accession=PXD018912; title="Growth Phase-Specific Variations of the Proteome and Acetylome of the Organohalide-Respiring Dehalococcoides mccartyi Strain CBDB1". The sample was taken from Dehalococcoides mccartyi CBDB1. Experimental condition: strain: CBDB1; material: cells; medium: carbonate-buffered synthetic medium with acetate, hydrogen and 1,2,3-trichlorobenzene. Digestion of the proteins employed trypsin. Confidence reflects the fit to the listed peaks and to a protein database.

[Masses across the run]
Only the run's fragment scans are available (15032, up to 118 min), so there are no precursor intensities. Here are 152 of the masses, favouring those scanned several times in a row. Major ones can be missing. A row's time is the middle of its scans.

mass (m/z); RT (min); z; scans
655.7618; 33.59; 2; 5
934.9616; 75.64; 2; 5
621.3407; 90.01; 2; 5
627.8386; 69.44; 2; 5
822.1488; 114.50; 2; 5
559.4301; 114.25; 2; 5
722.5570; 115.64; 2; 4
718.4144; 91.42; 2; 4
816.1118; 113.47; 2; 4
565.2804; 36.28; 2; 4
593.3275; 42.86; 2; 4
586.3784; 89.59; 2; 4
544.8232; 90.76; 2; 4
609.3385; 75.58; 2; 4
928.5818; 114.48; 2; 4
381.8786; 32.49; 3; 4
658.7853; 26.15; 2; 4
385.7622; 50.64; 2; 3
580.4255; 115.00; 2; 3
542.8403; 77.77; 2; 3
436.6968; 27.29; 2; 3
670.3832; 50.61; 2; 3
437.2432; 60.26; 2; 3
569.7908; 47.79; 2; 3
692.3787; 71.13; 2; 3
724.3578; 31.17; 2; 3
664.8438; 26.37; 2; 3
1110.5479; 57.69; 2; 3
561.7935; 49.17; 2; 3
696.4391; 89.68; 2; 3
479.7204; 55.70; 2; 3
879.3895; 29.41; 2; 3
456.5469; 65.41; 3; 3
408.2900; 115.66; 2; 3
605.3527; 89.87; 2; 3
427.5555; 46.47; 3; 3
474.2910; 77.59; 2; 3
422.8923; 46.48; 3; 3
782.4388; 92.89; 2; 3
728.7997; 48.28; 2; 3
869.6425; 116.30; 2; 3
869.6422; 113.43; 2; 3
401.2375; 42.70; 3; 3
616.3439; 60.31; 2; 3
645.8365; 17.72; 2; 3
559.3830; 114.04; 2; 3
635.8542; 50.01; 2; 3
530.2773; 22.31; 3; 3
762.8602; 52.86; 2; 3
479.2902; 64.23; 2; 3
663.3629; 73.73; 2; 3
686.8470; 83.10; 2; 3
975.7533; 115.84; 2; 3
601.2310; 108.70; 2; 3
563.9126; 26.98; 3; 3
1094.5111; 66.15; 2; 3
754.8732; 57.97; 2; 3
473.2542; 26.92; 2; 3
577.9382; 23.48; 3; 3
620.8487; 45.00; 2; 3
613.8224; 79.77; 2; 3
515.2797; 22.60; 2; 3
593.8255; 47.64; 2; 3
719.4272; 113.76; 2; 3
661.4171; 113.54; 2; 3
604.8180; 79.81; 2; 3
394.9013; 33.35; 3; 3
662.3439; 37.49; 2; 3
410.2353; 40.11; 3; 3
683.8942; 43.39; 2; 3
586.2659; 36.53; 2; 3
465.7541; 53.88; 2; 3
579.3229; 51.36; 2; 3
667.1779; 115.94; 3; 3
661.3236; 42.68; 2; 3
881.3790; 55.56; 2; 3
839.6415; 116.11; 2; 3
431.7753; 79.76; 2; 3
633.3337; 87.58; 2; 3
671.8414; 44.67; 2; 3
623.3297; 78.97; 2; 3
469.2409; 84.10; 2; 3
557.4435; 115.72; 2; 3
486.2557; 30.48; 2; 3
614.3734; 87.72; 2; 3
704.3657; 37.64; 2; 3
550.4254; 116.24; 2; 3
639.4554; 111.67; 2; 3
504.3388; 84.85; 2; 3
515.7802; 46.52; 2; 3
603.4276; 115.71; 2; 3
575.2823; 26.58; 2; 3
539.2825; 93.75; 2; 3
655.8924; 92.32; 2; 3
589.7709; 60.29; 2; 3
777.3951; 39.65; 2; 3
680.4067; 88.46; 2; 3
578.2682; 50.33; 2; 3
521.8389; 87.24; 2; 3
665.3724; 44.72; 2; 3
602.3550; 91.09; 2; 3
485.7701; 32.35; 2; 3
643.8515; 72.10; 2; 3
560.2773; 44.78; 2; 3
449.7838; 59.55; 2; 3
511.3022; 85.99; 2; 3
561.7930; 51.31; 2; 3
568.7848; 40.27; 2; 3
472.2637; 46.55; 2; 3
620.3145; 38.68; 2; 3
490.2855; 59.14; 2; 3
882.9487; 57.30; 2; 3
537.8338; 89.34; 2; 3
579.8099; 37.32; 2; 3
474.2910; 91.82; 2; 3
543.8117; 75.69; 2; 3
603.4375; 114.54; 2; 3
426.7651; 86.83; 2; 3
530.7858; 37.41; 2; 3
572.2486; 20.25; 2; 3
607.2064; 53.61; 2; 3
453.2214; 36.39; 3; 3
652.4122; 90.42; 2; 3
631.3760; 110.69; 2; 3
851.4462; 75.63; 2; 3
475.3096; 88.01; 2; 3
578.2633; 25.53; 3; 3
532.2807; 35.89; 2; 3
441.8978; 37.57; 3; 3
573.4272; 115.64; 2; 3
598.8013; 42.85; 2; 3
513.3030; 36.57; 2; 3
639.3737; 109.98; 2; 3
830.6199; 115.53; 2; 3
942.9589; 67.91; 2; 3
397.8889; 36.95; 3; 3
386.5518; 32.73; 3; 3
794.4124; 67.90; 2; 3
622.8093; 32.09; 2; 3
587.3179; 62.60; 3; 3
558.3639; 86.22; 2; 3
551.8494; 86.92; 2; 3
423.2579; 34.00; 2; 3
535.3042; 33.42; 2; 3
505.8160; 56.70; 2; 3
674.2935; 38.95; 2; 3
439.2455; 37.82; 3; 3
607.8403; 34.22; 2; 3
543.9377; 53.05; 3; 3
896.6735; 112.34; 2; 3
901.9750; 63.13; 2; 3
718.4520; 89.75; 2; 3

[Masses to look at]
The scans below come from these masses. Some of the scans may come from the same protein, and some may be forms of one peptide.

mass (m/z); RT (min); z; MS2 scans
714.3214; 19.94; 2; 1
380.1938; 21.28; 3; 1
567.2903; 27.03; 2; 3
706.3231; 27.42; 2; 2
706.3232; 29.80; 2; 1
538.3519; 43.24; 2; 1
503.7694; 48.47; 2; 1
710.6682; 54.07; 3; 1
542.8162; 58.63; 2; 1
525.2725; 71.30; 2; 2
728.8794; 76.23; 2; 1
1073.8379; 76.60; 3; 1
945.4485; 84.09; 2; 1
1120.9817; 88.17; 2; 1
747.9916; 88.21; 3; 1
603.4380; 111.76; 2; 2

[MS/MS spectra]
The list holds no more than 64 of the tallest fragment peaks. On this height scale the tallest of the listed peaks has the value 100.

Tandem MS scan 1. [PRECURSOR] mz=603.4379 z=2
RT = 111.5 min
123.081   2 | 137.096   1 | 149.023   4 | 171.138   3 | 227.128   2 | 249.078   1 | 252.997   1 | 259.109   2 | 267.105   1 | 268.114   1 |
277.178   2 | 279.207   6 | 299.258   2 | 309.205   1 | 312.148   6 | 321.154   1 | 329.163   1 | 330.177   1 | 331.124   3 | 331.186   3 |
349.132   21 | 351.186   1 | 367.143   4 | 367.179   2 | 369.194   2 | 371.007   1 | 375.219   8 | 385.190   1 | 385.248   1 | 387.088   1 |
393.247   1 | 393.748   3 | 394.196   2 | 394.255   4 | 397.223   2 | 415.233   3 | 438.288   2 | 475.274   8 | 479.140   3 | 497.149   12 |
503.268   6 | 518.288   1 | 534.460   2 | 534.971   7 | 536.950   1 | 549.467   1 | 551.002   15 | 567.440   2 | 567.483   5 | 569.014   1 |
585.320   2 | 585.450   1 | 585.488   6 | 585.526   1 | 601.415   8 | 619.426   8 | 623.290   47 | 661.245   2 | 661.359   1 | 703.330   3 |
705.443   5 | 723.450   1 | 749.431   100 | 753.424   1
Rank 1: no confident match

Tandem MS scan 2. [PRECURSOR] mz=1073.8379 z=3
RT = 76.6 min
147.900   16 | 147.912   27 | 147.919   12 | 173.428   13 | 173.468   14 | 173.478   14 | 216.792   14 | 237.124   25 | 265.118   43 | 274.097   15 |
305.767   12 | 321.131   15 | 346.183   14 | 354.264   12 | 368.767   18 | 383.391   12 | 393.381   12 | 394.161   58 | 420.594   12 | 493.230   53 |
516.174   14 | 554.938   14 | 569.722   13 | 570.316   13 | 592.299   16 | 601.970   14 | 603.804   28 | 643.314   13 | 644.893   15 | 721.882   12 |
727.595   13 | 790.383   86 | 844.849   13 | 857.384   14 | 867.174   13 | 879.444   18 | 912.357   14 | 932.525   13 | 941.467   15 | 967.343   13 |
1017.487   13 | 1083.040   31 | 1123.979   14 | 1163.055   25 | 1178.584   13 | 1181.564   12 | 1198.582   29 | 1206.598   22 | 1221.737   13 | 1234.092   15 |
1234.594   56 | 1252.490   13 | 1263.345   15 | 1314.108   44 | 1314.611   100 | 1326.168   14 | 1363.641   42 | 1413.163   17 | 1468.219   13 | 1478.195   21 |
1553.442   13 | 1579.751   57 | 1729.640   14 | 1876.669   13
Rank 1: TYEVVC[Carbamidomethyl]AAC[Carbamidomethyl]GVQTTVPFEPTEGRPVYC[Carbamidomethyl]K via the M+1 peak 90%
Annotation:
237.124	a2
265.118	b2
394.161	b3
493.230	b4
592.299	b5
603.804	y10^2
790.383	y13^2
879.444	y7
1083.040	y19^2
1163.055	y20^2
1198.582	y21^2
1206.598	y10
1234.092	y22^2
1234.594	y22^2 isotope
1314.108	y23^2
1314.611	y23^2 isotope
1363.641	y24^2
1579.751	y13

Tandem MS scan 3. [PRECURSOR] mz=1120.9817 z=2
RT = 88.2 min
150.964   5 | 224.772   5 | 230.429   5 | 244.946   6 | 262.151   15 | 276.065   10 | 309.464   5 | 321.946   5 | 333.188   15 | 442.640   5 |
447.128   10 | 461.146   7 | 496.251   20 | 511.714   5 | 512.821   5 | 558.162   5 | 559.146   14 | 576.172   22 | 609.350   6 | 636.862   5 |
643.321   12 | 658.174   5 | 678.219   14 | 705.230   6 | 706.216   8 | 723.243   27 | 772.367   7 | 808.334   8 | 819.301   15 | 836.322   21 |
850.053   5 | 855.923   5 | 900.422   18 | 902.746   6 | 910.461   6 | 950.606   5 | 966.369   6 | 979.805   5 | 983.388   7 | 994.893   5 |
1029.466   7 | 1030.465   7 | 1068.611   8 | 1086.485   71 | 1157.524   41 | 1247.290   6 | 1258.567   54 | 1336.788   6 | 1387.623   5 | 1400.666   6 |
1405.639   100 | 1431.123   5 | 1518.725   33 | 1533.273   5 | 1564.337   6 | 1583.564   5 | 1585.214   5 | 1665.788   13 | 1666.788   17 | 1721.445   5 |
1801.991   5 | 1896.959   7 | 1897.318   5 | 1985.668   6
Rank 1: DC[Carbamidomethyl]GNEFIFTAGEQEFYASR 99%
Annotation:
262.151	y2
276.065	b2
333.188	y3
447.128	b4
461.146	int C[Carbamidomethyl]GNE
496.251	y4
558.162	b5-H2O
559.146	b5-NH3
576.172	b5
643.321	y5
705.230	b6-H2O
706.216	b6-NH3
723.243	b6
772.367	y6
808.334	a7
819.301	b7-NH3
836.322	b7
900.422	y7
966.369	b8-NH3
983.388	b8
1029.466	y8
1030.465	y8 isotope
1086.485	y9
1157.524	y10
1258.567	y11
1387.623	y12-H2O
1405.639	y12
1518.725	y13
1665.788	y14
1666.788	y14 isotope

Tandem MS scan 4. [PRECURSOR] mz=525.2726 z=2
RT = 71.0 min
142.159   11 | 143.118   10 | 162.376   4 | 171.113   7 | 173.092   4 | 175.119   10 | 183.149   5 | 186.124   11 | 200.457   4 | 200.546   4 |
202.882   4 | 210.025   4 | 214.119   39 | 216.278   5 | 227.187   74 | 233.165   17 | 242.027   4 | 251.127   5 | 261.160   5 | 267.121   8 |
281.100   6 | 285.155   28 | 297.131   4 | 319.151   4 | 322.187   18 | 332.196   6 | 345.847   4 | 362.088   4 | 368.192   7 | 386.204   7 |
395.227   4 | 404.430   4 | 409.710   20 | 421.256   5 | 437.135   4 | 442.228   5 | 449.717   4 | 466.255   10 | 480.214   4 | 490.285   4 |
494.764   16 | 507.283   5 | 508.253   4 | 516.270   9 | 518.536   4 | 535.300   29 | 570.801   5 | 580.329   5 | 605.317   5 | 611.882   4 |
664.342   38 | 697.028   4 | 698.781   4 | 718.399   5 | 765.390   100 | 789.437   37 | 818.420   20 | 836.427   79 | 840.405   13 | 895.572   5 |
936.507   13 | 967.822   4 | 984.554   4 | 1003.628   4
Rank 1: [Carbamyl]-GLATENVFR 85%
Annotation:
173.092	int AT
175.119	y1
186.124	a2
214.119	b2
285.155	b3
322.187	y2
368.192	b4-H2O
386.204	b4
409.710	y7-H2O^2
421.256	y3
466.255	y8-H2O^2
516.270	precursor-H2O^2
535.300	y4
664.342	y5
765.390	y6
818.420	y7-H2O
836.427	y7

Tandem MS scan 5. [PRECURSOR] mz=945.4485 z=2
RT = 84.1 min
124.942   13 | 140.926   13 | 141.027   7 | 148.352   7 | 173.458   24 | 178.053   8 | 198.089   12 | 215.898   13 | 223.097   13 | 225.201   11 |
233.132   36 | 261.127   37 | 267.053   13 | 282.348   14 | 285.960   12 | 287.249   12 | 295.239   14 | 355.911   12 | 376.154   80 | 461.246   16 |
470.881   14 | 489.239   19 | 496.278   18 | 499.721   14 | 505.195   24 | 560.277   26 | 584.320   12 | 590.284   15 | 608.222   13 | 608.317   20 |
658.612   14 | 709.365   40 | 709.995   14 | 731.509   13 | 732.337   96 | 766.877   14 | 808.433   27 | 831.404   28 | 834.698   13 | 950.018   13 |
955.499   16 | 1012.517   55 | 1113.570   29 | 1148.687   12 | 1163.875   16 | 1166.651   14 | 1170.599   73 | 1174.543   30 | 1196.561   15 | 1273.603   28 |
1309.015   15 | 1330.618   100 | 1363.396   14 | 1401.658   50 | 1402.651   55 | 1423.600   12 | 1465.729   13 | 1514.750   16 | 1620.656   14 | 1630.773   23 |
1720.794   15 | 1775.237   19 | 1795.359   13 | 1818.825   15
Rank 1: M[Oxidation]LDLAC[Carbamidomethyl]GTGFVTFNTAR 99%
Annotation:
233.132	a2
261.127	b2
376.154	b3
461.246	y4
489.239	b4
496.278	b5-CH4SO
560.277	b5
608.317	y5
709.365	y6
808.433	y7
955.499	y8
1012.517	y9
1113.570	y10
1170.599	y11
1330.618	y12
1401.658	y13
1402.651	y13 isotope
1514.750	y14

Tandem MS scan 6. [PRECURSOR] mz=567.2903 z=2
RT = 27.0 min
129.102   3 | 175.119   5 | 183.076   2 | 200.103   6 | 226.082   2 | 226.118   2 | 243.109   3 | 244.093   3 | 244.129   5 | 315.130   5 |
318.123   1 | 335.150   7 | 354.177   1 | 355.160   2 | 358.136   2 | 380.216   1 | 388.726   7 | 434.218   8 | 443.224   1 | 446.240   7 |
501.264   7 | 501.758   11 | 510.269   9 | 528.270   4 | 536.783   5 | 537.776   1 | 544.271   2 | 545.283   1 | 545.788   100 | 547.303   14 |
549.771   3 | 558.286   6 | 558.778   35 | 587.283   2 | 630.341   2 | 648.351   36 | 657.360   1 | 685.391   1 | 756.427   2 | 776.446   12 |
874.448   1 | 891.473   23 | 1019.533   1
Rank 1: [Carbamyl]-AQDKTLVC[Carbamidomethyl]R 90%
Annotation:
175.119	y1
226.082	b2-NH3
243.109	b2
244.093	int QD
244.129	int DK
318.123	y2-NH3
335.150	y2
358.136	b3
380.216	y6-NH3^2
388.726	y6^2
434.218	y3
446.240	y7^2
501.264	y8-H2O^2
501.758	y8-NH3^2
510.269	y8^2
547.303	y4
558.286	precursor-H2O^2
558.778	precursor-NH3^2
587.283	b5
630.341	y5-H2O
648.351	y5
776.446	y6
874.448	y7-NH3
891.473	y7
1019.533	y8

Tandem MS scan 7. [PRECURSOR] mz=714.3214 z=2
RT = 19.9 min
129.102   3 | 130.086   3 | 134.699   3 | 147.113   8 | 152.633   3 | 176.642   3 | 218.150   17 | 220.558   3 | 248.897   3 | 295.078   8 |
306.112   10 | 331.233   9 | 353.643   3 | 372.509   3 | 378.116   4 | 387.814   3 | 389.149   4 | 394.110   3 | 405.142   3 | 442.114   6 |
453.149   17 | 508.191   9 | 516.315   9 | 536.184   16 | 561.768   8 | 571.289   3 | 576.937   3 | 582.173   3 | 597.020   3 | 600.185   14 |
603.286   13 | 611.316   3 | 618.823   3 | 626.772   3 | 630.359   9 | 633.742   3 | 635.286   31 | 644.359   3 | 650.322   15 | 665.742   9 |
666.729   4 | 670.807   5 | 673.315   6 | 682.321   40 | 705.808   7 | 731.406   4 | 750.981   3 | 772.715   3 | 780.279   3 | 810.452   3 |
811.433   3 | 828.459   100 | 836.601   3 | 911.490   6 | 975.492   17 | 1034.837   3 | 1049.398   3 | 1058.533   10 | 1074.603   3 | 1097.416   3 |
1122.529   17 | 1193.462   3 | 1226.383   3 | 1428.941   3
Rank 1: SAMM[Dioxidation]M[Oxidation]PTNGQIAK 55% or SAM[Dioxidation]MM[Oxidation]PTNGQIAK 30%
The site of the modification is ambiguous.
Annotation (top candidate):
129.102	y1-H2O
130.086	y1-NH3
147.113	y1
218.150	y2
295.078	int MM[Dioxidation]
331.233	y3
442.114	int MM[Dioxidation]M[Oxidation]
453.149	b4
516.315	y5
536.184	b5-CH4SO
582.173	b5-H2O
600.185	b5
603.286	y11-CH4SO^2
611.316	int PTNGQI
626.772	y11-NH3^2
630.359	y6
635.286	y11^2
670.807	y12^2
682.321	precursor-CH4SO^2
705.808	precursor-NH3^2
731.406	y7
780.279	b7-H2O
810.452	y8-H2O
811.433	y8-NH3
828.459	y8
911.490	y9-CH4SO
975.492	y9
1097.416	b10
1193.462	b11-NH3

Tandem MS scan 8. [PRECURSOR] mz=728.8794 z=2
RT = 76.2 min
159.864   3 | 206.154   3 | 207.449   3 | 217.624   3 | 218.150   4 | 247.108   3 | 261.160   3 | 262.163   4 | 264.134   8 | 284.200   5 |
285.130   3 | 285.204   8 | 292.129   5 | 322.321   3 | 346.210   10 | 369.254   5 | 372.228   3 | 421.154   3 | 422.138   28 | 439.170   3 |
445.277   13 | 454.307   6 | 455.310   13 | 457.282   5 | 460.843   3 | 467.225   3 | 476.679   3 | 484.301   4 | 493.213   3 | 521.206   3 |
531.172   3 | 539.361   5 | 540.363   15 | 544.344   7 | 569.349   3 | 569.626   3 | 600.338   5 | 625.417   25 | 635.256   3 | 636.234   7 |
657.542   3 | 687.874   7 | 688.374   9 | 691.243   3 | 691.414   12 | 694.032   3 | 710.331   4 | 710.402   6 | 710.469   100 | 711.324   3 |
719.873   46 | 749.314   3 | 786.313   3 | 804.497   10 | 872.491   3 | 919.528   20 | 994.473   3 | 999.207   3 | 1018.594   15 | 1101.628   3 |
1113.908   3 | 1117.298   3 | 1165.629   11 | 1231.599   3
Rank 1: QYM[Oxidation]VDLFVVQAK 99%
Annotation:
218.150	y2
261.160	int LF
264.134	a2
292.129	b2
346.210	y3
421.154	b3-H2O
422.138	b3-NH3
445.277	y4
521.206	b4-NH3
544.344	y5
635.256	b5-H2O
636.234	b5-NH3
691.414	y6
719.873	precursor-H2O^2
749.314	b6-NH3
804.497	y7
919.528	y8
994.473	b8-H2O
1018.594	y9
1101.628	y10-CH4SO
1165.629	y10

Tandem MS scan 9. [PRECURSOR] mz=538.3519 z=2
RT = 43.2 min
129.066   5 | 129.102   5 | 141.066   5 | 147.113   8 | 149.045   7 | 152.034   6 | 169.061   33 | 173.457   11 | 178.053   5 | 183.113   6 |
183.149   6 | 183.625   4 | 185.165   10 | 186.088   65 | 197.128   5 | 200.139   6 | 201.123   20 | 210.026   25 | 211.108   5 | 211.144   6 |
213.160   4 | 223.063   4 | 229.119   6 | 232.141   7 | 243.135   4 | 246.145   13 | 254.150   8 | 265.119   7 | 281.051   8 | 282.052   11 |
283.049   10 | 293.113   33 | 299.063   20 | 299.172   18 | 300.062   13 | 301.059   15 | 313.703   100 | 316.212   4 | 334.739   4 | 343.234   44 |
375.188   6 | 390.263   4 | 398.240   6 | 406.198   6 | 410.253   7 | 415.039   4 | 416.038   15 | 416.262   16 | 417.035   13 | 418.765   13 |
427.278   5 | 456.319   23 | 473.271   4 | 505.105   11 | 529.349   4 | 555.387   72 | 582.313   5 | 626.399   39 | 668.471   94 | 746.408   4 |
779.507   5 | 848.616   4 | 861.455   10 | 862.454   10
Rank 1: not identified

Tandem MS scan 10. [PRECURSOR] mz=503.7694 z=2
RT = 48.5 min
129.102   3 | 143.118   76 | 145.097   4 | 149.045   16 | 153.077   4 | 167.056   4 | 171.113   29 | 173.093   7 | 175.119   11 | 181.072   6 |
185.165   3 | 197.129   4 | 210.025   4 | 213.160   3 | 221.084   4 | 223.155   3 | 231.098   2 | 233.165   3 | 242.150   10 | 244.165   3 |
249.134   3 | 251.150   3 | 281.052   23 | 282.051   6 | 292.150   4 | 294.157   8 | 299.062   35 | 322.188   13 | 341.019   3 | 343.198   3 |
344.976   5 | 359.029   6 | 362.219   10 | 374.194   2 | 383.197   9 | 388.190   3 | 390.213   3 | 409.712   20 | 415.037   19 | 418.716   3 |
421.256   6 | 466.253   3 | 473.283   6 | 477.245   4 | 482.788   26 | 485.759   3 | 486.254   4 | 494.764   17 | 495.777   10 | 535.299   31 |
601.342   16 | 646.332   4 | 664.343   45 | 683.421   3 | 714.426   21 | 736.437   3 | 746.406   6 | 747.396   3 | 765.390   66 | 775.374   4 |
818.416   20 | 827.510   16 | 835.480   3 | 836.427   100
Relative to scan 4, this peptide measures about 43.01 Da lighter. The peaks in common include scan 4's y1, y2, y3, y4, y5, y6 and y7. Moved by the same mass: scan 4's b2 to 171.113, b3 to 242.150, b4 to 343.198.
Rank 1: GLATENVFR 99%
Annotation:
143.118	a2
145.097	int AT-CO
171.113	b2
173.093	int AT
175.119	y1
231.098	int TE
242.150	b3
322.188	y2
343.198	b4
374.194	y6-H2O^2
383.197	y6^2
409.712	y7-H2O^2
418.716	y7^2
421.256	y3
466.253	y8-H2O^2
494.764	precursor-H2O^2
535.299	y4
646.332	y5-H2O
664.343	y5
765.390	y6
818.416	y7-H2O
836.427	y7

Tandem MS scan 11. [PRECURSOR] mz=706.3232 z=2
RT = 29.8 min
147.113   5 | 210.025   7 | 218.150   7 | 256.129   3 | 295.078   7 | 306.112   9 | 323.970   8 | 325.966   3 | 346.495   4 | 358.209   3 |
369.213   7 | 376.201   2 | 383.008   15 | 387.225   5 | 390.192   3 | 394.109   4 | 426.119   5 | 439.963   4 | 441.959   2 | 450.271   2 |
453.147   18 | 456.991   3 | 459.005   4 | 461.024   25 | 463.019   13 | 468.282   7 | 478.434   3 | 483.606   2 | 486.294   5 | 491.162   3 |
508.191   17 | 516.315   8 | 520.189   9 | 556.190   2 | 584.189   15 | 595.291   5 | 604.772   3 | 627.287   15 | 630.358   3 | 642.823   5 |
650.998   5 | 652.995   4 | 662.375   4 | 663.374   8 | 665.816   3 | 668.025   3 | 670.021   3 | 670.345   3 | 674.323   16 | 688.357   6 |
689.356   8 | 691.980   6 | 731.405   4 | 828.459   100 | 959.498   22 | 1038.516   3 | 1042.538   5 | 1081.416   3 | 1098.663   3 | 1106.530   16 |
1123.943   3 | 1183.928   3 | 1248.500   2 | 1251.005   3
Rank 1: SAM[Oxidation]M[Oxidation]MPTNGQIAK 99%
Annotation:
147.113	y1
218.150	y2
295.078	int M[Oxidation]M[Oxidation]
306.112	b3
426.119	int M[Oxidation]M[Oxidation]M
453.147	b4
516.315	y5
520.189	b5-CH4SO
556.190	a5
584.189	b5
595.291	y11-CH4SO^2
627.287	y11^2
630.358	y6
674.323	precursor-CH4SO^2
731.405	y7
828.459	y8
959.498	y9
1042.538	y10-CH4SO
1081.416	b10
1106.530	y10
1248.500	b12-NH3

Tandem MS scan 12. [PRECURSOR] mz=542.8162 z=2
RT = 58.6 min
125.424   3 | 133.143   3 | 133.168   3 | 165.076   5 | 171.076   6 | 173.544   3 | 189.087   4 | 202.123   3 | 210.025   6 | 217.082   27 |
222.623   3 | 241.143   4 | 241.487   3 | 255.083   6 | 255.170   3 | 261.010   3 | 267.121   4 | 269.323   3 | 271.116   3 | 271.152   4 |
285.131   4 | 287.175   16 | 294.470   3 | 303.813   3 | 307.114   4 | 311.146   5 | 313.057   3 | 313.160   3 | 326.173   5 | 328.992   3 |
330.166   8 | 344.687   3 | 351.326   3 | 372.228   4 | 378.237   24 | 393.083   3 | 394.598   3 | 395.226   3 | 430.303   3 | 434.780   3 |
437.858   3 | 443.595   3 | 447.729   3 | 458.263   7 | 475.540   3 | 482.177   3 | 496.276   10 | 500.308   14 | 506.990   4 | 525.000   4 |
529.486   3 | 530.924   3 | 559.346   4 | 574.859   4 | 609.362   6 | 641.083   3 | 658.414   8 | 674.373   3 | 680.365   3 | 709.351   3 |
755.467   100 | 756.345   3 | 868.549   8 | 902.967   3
Rank 1: TDIPVEVAIK 99%
Annotation:
189.087	a2
217.082	b2
326.173	int DIP
330.166	b3
378.237	y7^2
430.303	y4
434.780	y8^2
496.276	int PVEVA
559.346	y5
609.362	int PVEVAI
658.414	y6
755.467	y7
868.549	y8

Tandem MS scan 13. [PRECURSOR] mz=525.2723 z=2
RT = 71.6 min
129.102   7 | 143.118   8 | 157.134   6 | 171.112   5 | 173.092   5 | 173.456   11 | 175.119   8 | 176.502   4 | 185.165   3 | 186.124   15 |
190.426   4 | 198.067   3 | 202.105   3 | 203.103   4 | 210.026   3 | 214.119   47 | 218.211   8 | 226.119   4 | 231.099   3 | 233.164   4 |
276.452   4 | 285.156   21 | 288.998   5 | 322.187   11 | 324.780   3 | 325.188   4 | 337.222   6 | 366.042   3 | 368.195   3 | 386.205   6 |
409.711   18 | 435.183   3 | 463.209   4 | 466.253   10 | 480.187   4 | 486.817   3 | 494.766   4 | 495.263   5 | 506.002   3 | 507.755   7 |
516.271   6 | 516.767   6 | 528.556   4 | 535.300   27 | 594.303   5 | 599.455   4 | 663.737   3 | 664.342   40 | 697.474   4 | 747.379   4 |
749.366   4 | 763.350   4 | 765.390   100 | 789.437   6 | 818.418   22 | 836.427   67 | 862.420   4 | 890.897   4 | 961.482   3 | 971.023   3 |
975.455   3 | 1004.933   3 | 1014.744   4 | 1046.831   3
Same precursor as scan 4. Shared peaks include scan 4's b3, b4, y1, y2, y4, y5, y6 and y7.
Rank 1: [Carbamyl]-GLATENVFR 80%
Annotation:
173.092	int AT
175.119	y1
186.124	a2
203.103	int TE-CO
214.119	b2
231.099	int TE
285.156	b3
322.187	y2
368.195	b4-H2O
386.205	b4
409.711	y7-H2O^2
466.253	y8-H2O^2
516.271	precursor-H2O^2
535.300	y4
664.342	y5
747.379	y6-H2O
765.390	y6
818.418	y7-H2O
836.427	y7

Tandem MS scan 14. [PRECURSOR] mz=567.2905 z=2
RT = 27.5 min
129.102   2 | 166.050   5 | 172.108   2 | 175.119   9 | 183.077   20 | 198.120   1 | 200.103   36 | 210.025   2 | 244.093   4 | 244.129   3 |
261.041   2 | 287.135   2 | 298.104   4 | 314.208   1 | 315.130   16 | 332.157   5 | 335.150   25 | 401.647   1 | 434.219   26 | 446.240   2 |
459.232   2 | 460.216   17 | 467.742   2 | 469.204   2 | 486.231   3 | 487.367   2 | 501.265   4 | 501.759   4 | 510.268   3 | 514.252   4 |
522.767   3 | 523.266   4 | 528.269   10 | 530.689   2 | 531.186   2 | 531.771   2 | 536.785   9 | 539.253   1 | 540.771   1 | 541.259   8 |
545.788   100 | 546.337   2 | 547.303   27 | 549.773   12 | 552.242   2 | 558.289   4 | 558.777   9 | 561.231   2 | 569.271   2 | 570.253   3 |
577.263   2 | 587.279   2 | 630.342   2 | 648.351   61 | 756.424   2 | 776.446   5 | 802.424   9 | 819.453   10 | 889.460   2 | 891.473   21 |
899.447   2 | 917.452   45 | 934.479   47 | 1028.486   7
Same precursor as scan 6. A modification may sit on another residue here, which would move the fragments between the two sites. Recurring here: scan 6's b5, y1, y2, y3, y4 and y5.
Rank 1: AQDK[Carbamyl]TLVC[Carbamidomethyl]R 90%
Annotation:
172.108	a2
175.119	y1
183.077	b2-NH3
200.103	b2
244.093	int QD
287.135	a3
298.104	b3-NH3
314.208	int TLV
315.130	b3
335.150	y2
434.219	y3
459.232	y7-NH3^2
467.742	y7^2
469.204	b4-NH3
486.231	b4
501.265	int DK[Carbamyl]TL
522.767	y8-H2O^2
523.266	y8-H2O^2 isotope
531.771	y8^2
547.303	y4
558.289	precursor-H2O^2
558.777	precursor-NH3^2
569.271	b5-H2O
570.253	b5-NH3
587.279	b5
630.342	y5-H2O
648.351	y5
802.424	y6-NH3
819.453	y6
917.452	y7-NH3
934.479	y7

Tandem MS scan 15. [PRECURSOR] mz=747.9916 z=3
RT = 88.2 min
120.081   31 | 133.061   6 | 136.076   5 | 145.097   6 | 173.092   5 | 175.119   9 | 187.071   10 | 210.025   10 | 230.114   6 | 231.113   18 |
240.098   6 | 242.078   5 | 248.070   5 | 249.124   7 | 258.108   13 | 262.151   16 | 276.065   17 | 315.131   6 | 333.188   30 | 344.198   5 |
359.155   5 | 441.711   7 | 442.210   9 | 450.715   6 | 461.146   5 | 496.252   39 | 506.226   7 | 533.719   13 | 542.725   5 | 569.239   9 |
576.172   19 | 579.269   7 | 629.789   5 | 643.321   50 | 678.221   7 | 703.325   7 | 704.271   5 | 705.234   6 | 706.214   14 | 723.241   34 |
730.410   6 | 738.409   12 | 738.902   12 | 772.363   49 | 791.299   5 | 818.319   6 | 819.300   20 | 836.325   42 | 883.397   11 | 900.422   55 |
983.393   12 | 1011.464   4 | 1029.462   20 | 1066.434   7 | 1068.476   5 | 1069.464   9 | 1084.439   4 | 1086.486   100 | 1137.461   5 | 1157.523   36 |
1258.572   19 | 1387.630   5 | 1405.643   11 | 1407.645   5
Rank 1: DC[Carbamidomethyl]GNEFIFTAGEQEFYASR via the M+1 peak 99%
Annotation:
120.081	Imm-F
136.076	Imm-Y
145.097	int TA-CO
173.092	int TA
175.119	y1
187.071	int GE
230.114	int TAG
231.113	int FT-H2O
240.098	int EQ-H2O
248.070	a2
249.124	int FT
258.108	int EQ
262.151	y2
276.065	b2
315.131	int GEQ
333.188	y3
359.155	int TAGE
441.711	y7-H2O^2
442.210	y7-H2O^2 isotope
450.715	y7^2
461.146	int C[Carbamidomethyl]GNE
496.252	y4
506.226	y8-H2O^2
576.172	b5
579.269	y10^2
629.789	y11^2
643.321	y5
703.325	y12^2
705.234	b6-H2O
706.214	b6-NH3
723.241	b6
772.363	y6
818.319	b7-H2O
819.300	b7-NH3
836.325	b7
883.397	y7-NH3
900.422	y7
983.393	b8
1029.462	y8
1066.434	b9-H2O
1068.476	y9-H2O
1069.464	y9-NH3
1084.439	b9
1086.486	y9
1137.461	b10-H2O
1157.523	y10
1258.572	y11
1387.630	y12-H2O
1405.643	y12

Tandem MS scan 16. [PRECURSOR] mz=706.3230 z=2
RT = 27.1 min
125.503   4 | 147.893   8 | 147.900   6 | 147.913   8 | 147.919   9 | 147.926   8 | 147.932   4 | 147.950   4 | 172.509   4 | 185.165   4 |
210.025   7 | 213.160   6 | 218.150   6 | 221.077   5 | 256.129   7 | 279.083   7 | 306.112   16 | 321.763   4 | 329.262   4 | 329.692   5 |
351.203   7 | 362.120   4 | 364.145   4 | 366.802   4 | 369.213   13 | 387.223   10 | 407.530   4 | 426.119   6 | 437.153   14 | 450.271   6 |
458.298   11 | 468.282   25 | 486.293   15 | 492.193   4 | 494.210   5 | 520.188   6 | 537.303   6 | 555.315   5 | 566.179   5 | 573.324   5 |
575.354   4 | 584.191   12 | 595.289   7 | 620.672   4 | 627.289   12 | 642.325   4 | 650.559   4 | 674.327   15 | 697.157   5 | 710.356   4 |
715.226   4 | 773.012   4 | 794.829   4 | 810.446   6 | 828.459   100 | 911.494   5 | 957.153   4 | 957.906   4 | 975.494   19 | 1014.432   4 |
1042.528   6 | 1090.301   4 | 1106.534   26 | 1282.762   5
Same precursor as scan 11, but 3 min earlier. A modification may sit on another residue here, which would move the fragments between the two sites. The peaks in common include that scan's b3, b5, y2, y8, y10 and y11^2.
Rank 1: SAM[Oxidation]MM[Oxidation]PTNGQIAK 90%
Annotation:
218.150	y2
306.112	b3
426.119	int M[Oxidation]MM[Oxidation]
437.153	b4
520.188	b5-CH4SO
566.179	b5-H2O
584.191	b5
595.289	y11-CH4SO^2
627.289	y11^2
674.327	precursor-CH4SO^2
810.446	y8-H2O
828.459	y8
911.494	y9-CH4SO
975.494	y9
1106.534	y10

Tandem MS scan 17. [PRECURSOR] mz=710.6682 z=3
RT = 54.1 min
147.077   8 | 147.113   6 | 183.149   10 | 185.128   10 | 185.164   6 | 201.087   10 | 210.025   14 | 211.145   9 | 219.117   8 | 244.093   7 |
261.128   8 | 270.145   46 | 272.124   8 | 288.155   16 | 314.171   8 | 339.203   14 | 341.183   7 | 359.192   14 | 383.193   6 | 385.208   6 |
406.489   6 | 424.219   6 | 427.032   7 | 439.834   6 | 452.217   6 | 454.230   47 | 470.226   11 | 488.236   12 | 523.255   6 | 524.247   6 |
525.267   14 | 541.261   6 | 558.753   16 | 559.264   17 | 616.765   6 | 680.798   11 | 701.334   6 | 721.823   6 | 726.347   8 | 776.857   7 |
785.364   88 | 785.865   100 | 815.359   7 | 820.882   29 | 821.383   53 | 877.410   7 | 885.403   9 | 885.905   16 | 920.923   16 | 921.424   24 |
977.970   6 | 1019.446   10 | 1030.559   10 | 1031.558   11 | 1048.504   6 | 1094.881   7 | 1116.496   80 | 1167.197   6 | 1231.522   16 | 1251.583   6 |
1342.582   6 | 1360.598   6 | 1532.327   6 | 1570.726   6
Rank 1: SSLAEAPIQDPGFDSEEAHK via the M+2 peak 90%
Annotation:
147.077	a2
147.113	y1
183.149	int PI-CO
185.128	int LA
201.087	int AE
211.145	int PI
244.093	int QD
270.145	b3-H2O
272.124	int AEA
288.155	b3
314.171	int LAE
339.203	int PIQ
341.183	b4-H2O
359.192	b4
385.208	int LAEA
454.230	int PIQD
470.226	b5-H2O
488.236	b5
541.261	b6-H2O
558.753	y10^2
776.857	y14-NH3^2
785.364	y14^2
785.865	y14^2 isotope
815.359	y7
820.882	y15^2
821.383	y15^2 isotope
885.403	y16^2
885.905	y16^2 isotope
920.923	y17^2
921.424	y17^2 isotope
1019.446	y9
1116.496	y10
1231.522	y11

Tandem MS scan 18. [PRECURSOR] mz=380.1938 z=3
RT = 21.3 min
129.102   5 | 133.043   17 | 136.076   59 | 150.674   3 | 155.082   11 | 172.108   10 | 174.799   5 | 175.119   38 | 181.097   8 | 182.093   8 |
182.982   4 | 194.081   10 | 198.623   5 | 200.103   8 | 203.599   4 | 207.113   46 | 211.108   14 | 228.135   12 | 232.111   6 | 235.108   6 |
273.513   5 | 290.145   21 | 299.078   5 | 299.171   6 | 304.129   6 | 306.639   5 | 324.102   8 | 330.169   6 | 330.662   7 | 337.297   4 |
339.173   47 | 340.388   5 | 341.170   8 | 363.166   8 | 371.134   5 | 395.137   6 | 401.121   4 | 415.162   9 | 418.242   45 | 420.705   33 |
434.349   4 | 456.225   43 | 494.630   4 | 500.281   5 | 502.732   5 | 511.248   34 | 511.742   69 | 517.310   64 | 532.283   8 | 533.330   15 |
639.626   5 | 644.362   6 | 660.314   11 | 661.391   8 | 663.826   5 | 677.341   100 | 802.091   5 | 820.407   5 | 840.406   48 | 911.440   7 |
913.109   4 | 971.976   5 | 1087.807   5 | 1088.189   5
Rank 1: VQAYC[Carbamidomethyl]VKDR 99%
Annotation:
133.043	Imm-C(cam)
136.076	Imm-Y
172.108	int QA-CO
175.119	y1
200.103	int QA
207.113	int AY-CO
211.108	b2-NH3
228.135	b2
235.108	int AY
290.145	y2
299.171	b3
324.102	int YC[Carbamidomethyl]
330.169	y5-H2O^2
330.662	y5-NH3^2
339.173	y5^2
363.166	int QAY
395.137	int AYC[Carbamidomethyl]
418.242	y3
420.705	y6^2
456.225	y7^2
500.281	y4-NH3
511.248	y8-H2O^2
511.742	y8-NH3^2
517.310	y4
660.314	y5-NH3
677.341	y5
840.406	y6
911.440	y7

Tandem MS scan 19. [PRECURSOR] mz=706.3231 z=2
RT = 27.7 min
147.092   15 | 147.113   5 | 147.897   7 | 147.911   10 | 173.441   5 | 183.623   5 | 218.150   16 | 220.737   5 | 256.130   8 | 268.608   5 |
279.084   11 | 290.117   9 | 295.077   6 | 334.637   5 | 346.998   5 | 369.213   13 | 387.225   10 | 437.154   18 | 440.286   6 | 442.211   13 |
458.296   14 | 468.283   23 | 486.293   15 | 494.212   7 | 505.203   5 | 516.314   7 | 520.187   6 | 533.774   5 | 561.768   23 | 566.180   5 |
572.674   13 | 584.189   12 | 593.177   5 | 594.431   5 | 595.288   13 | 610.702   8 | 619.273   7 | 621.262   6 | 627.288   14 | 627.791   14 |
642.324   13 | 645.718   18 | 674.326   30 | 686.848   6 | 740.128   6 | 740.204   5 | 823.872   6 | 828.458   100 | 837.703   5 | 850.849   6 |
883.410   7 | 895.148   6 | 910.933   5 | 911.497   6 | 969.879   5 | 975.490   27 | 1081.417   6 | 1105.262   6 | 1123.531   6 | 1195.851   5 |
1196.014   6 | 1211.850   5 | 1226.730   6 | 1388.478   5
Same precursor as scan 16. A modification may sit on another residue here, which would move the fragments between the two sites. Shared peaks include scan 16's b4, b5, y2, y8, y9 and y11^2.
Rank 1: SAMM[Oxidation]M[Oxidation]PTNGQIAK 99%
Annotation:
147.113	y1
218.150	y2
290.117	b3
437.154	b4
516.314	y5
520.187	b5-CH4SO
561.768	y10^2
566.180	b5-H2O
584.189	b5
595.288	y11-CH4SO^2
627.288	y11^2
627.791	y11^2 isotope
674.326	precursor-CH4SO^2
828.458	y8
911.497	y9-CH4SO
975.490	y9
1081.417	b10

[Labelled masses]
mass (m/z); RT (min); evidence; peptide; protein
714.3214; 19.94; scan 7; SAMM[Dioxidation]M[Oxidation]PTNGQIAK (site uncertain); cbdbA349
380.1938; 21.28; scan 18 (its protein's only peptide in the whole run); VQAYC[Carbamidomethyl]VKDR; cbdbA944 (rests on one peptide)
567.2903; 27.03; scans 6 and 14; AQDK[Carbamyl]TLVC[Carbamidomethyl]R; cbdbB12
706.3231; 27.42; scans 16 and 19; SAMM[Oxidation]M[Oxidation]PTNGQIAK; cbdbA349
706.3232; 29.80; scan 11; SAM[Oxidation]M[Oxidation]MPTNGQIAK; cbdbA349
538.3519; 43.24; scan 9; no label; -
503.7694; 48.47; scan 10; GLATENVFR; cbdbA349
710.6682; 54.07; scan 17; SSLAEAPIQDPGFDSEEAHK via the M+2 peak; cbdbA349
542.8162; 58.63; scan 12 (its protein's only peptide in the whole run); TDIPVEVAIK; Transporter (A0A916NVP7) (rests on one peptide)
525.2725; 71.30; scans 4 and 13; [Carbamyl]-GLATENVFR; cbdbA349
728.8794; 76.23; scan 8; QYM[Oxidation]VDLFVVQAK; cbdbA349
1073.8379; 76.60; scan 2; TYEVVC[Carbamidomethyl]AAC[Carbamidomethyl]GVQTTVPFEPTEGRPVYC[Carbamidomethyl]K via the M+1 peak; cbdbB12
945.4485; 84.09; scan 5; M[Oxidation]LDLAC[Carbamidomethyl]GTGFVTFNTAR; cbdbA349
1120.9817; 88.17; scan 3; DC[Carbamidomethyl]GNEFIFTAGEQEFYASR; cbdbB12
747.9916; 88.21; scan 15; DC[Carbamidomethyl]GNEFIFTAGEQEFYASR via the M+1 peak; cbdbB12
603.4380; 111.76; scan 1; no label; -

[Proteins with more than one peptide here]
- Scans 2, 3, 6, 14 and 15: 3 peptides of Zinc-binding protein (cbdbB12, A0A916KLV4). These scans cover residues 2-29 and 58-85 of its 95 residues.
- Scans 4, 5, 7, 8, 10, 11, 16, 17 and 19: 5 peptides of Ubiquinone/menaquinone biosynthesis methlytransferase UbiE (cbdbA349, A0A916KLU1). These scans cover residues 2-21, 24-35, 72-88, 153-161 and 214-226 of its 258 residues. Scan 13 may belong here too.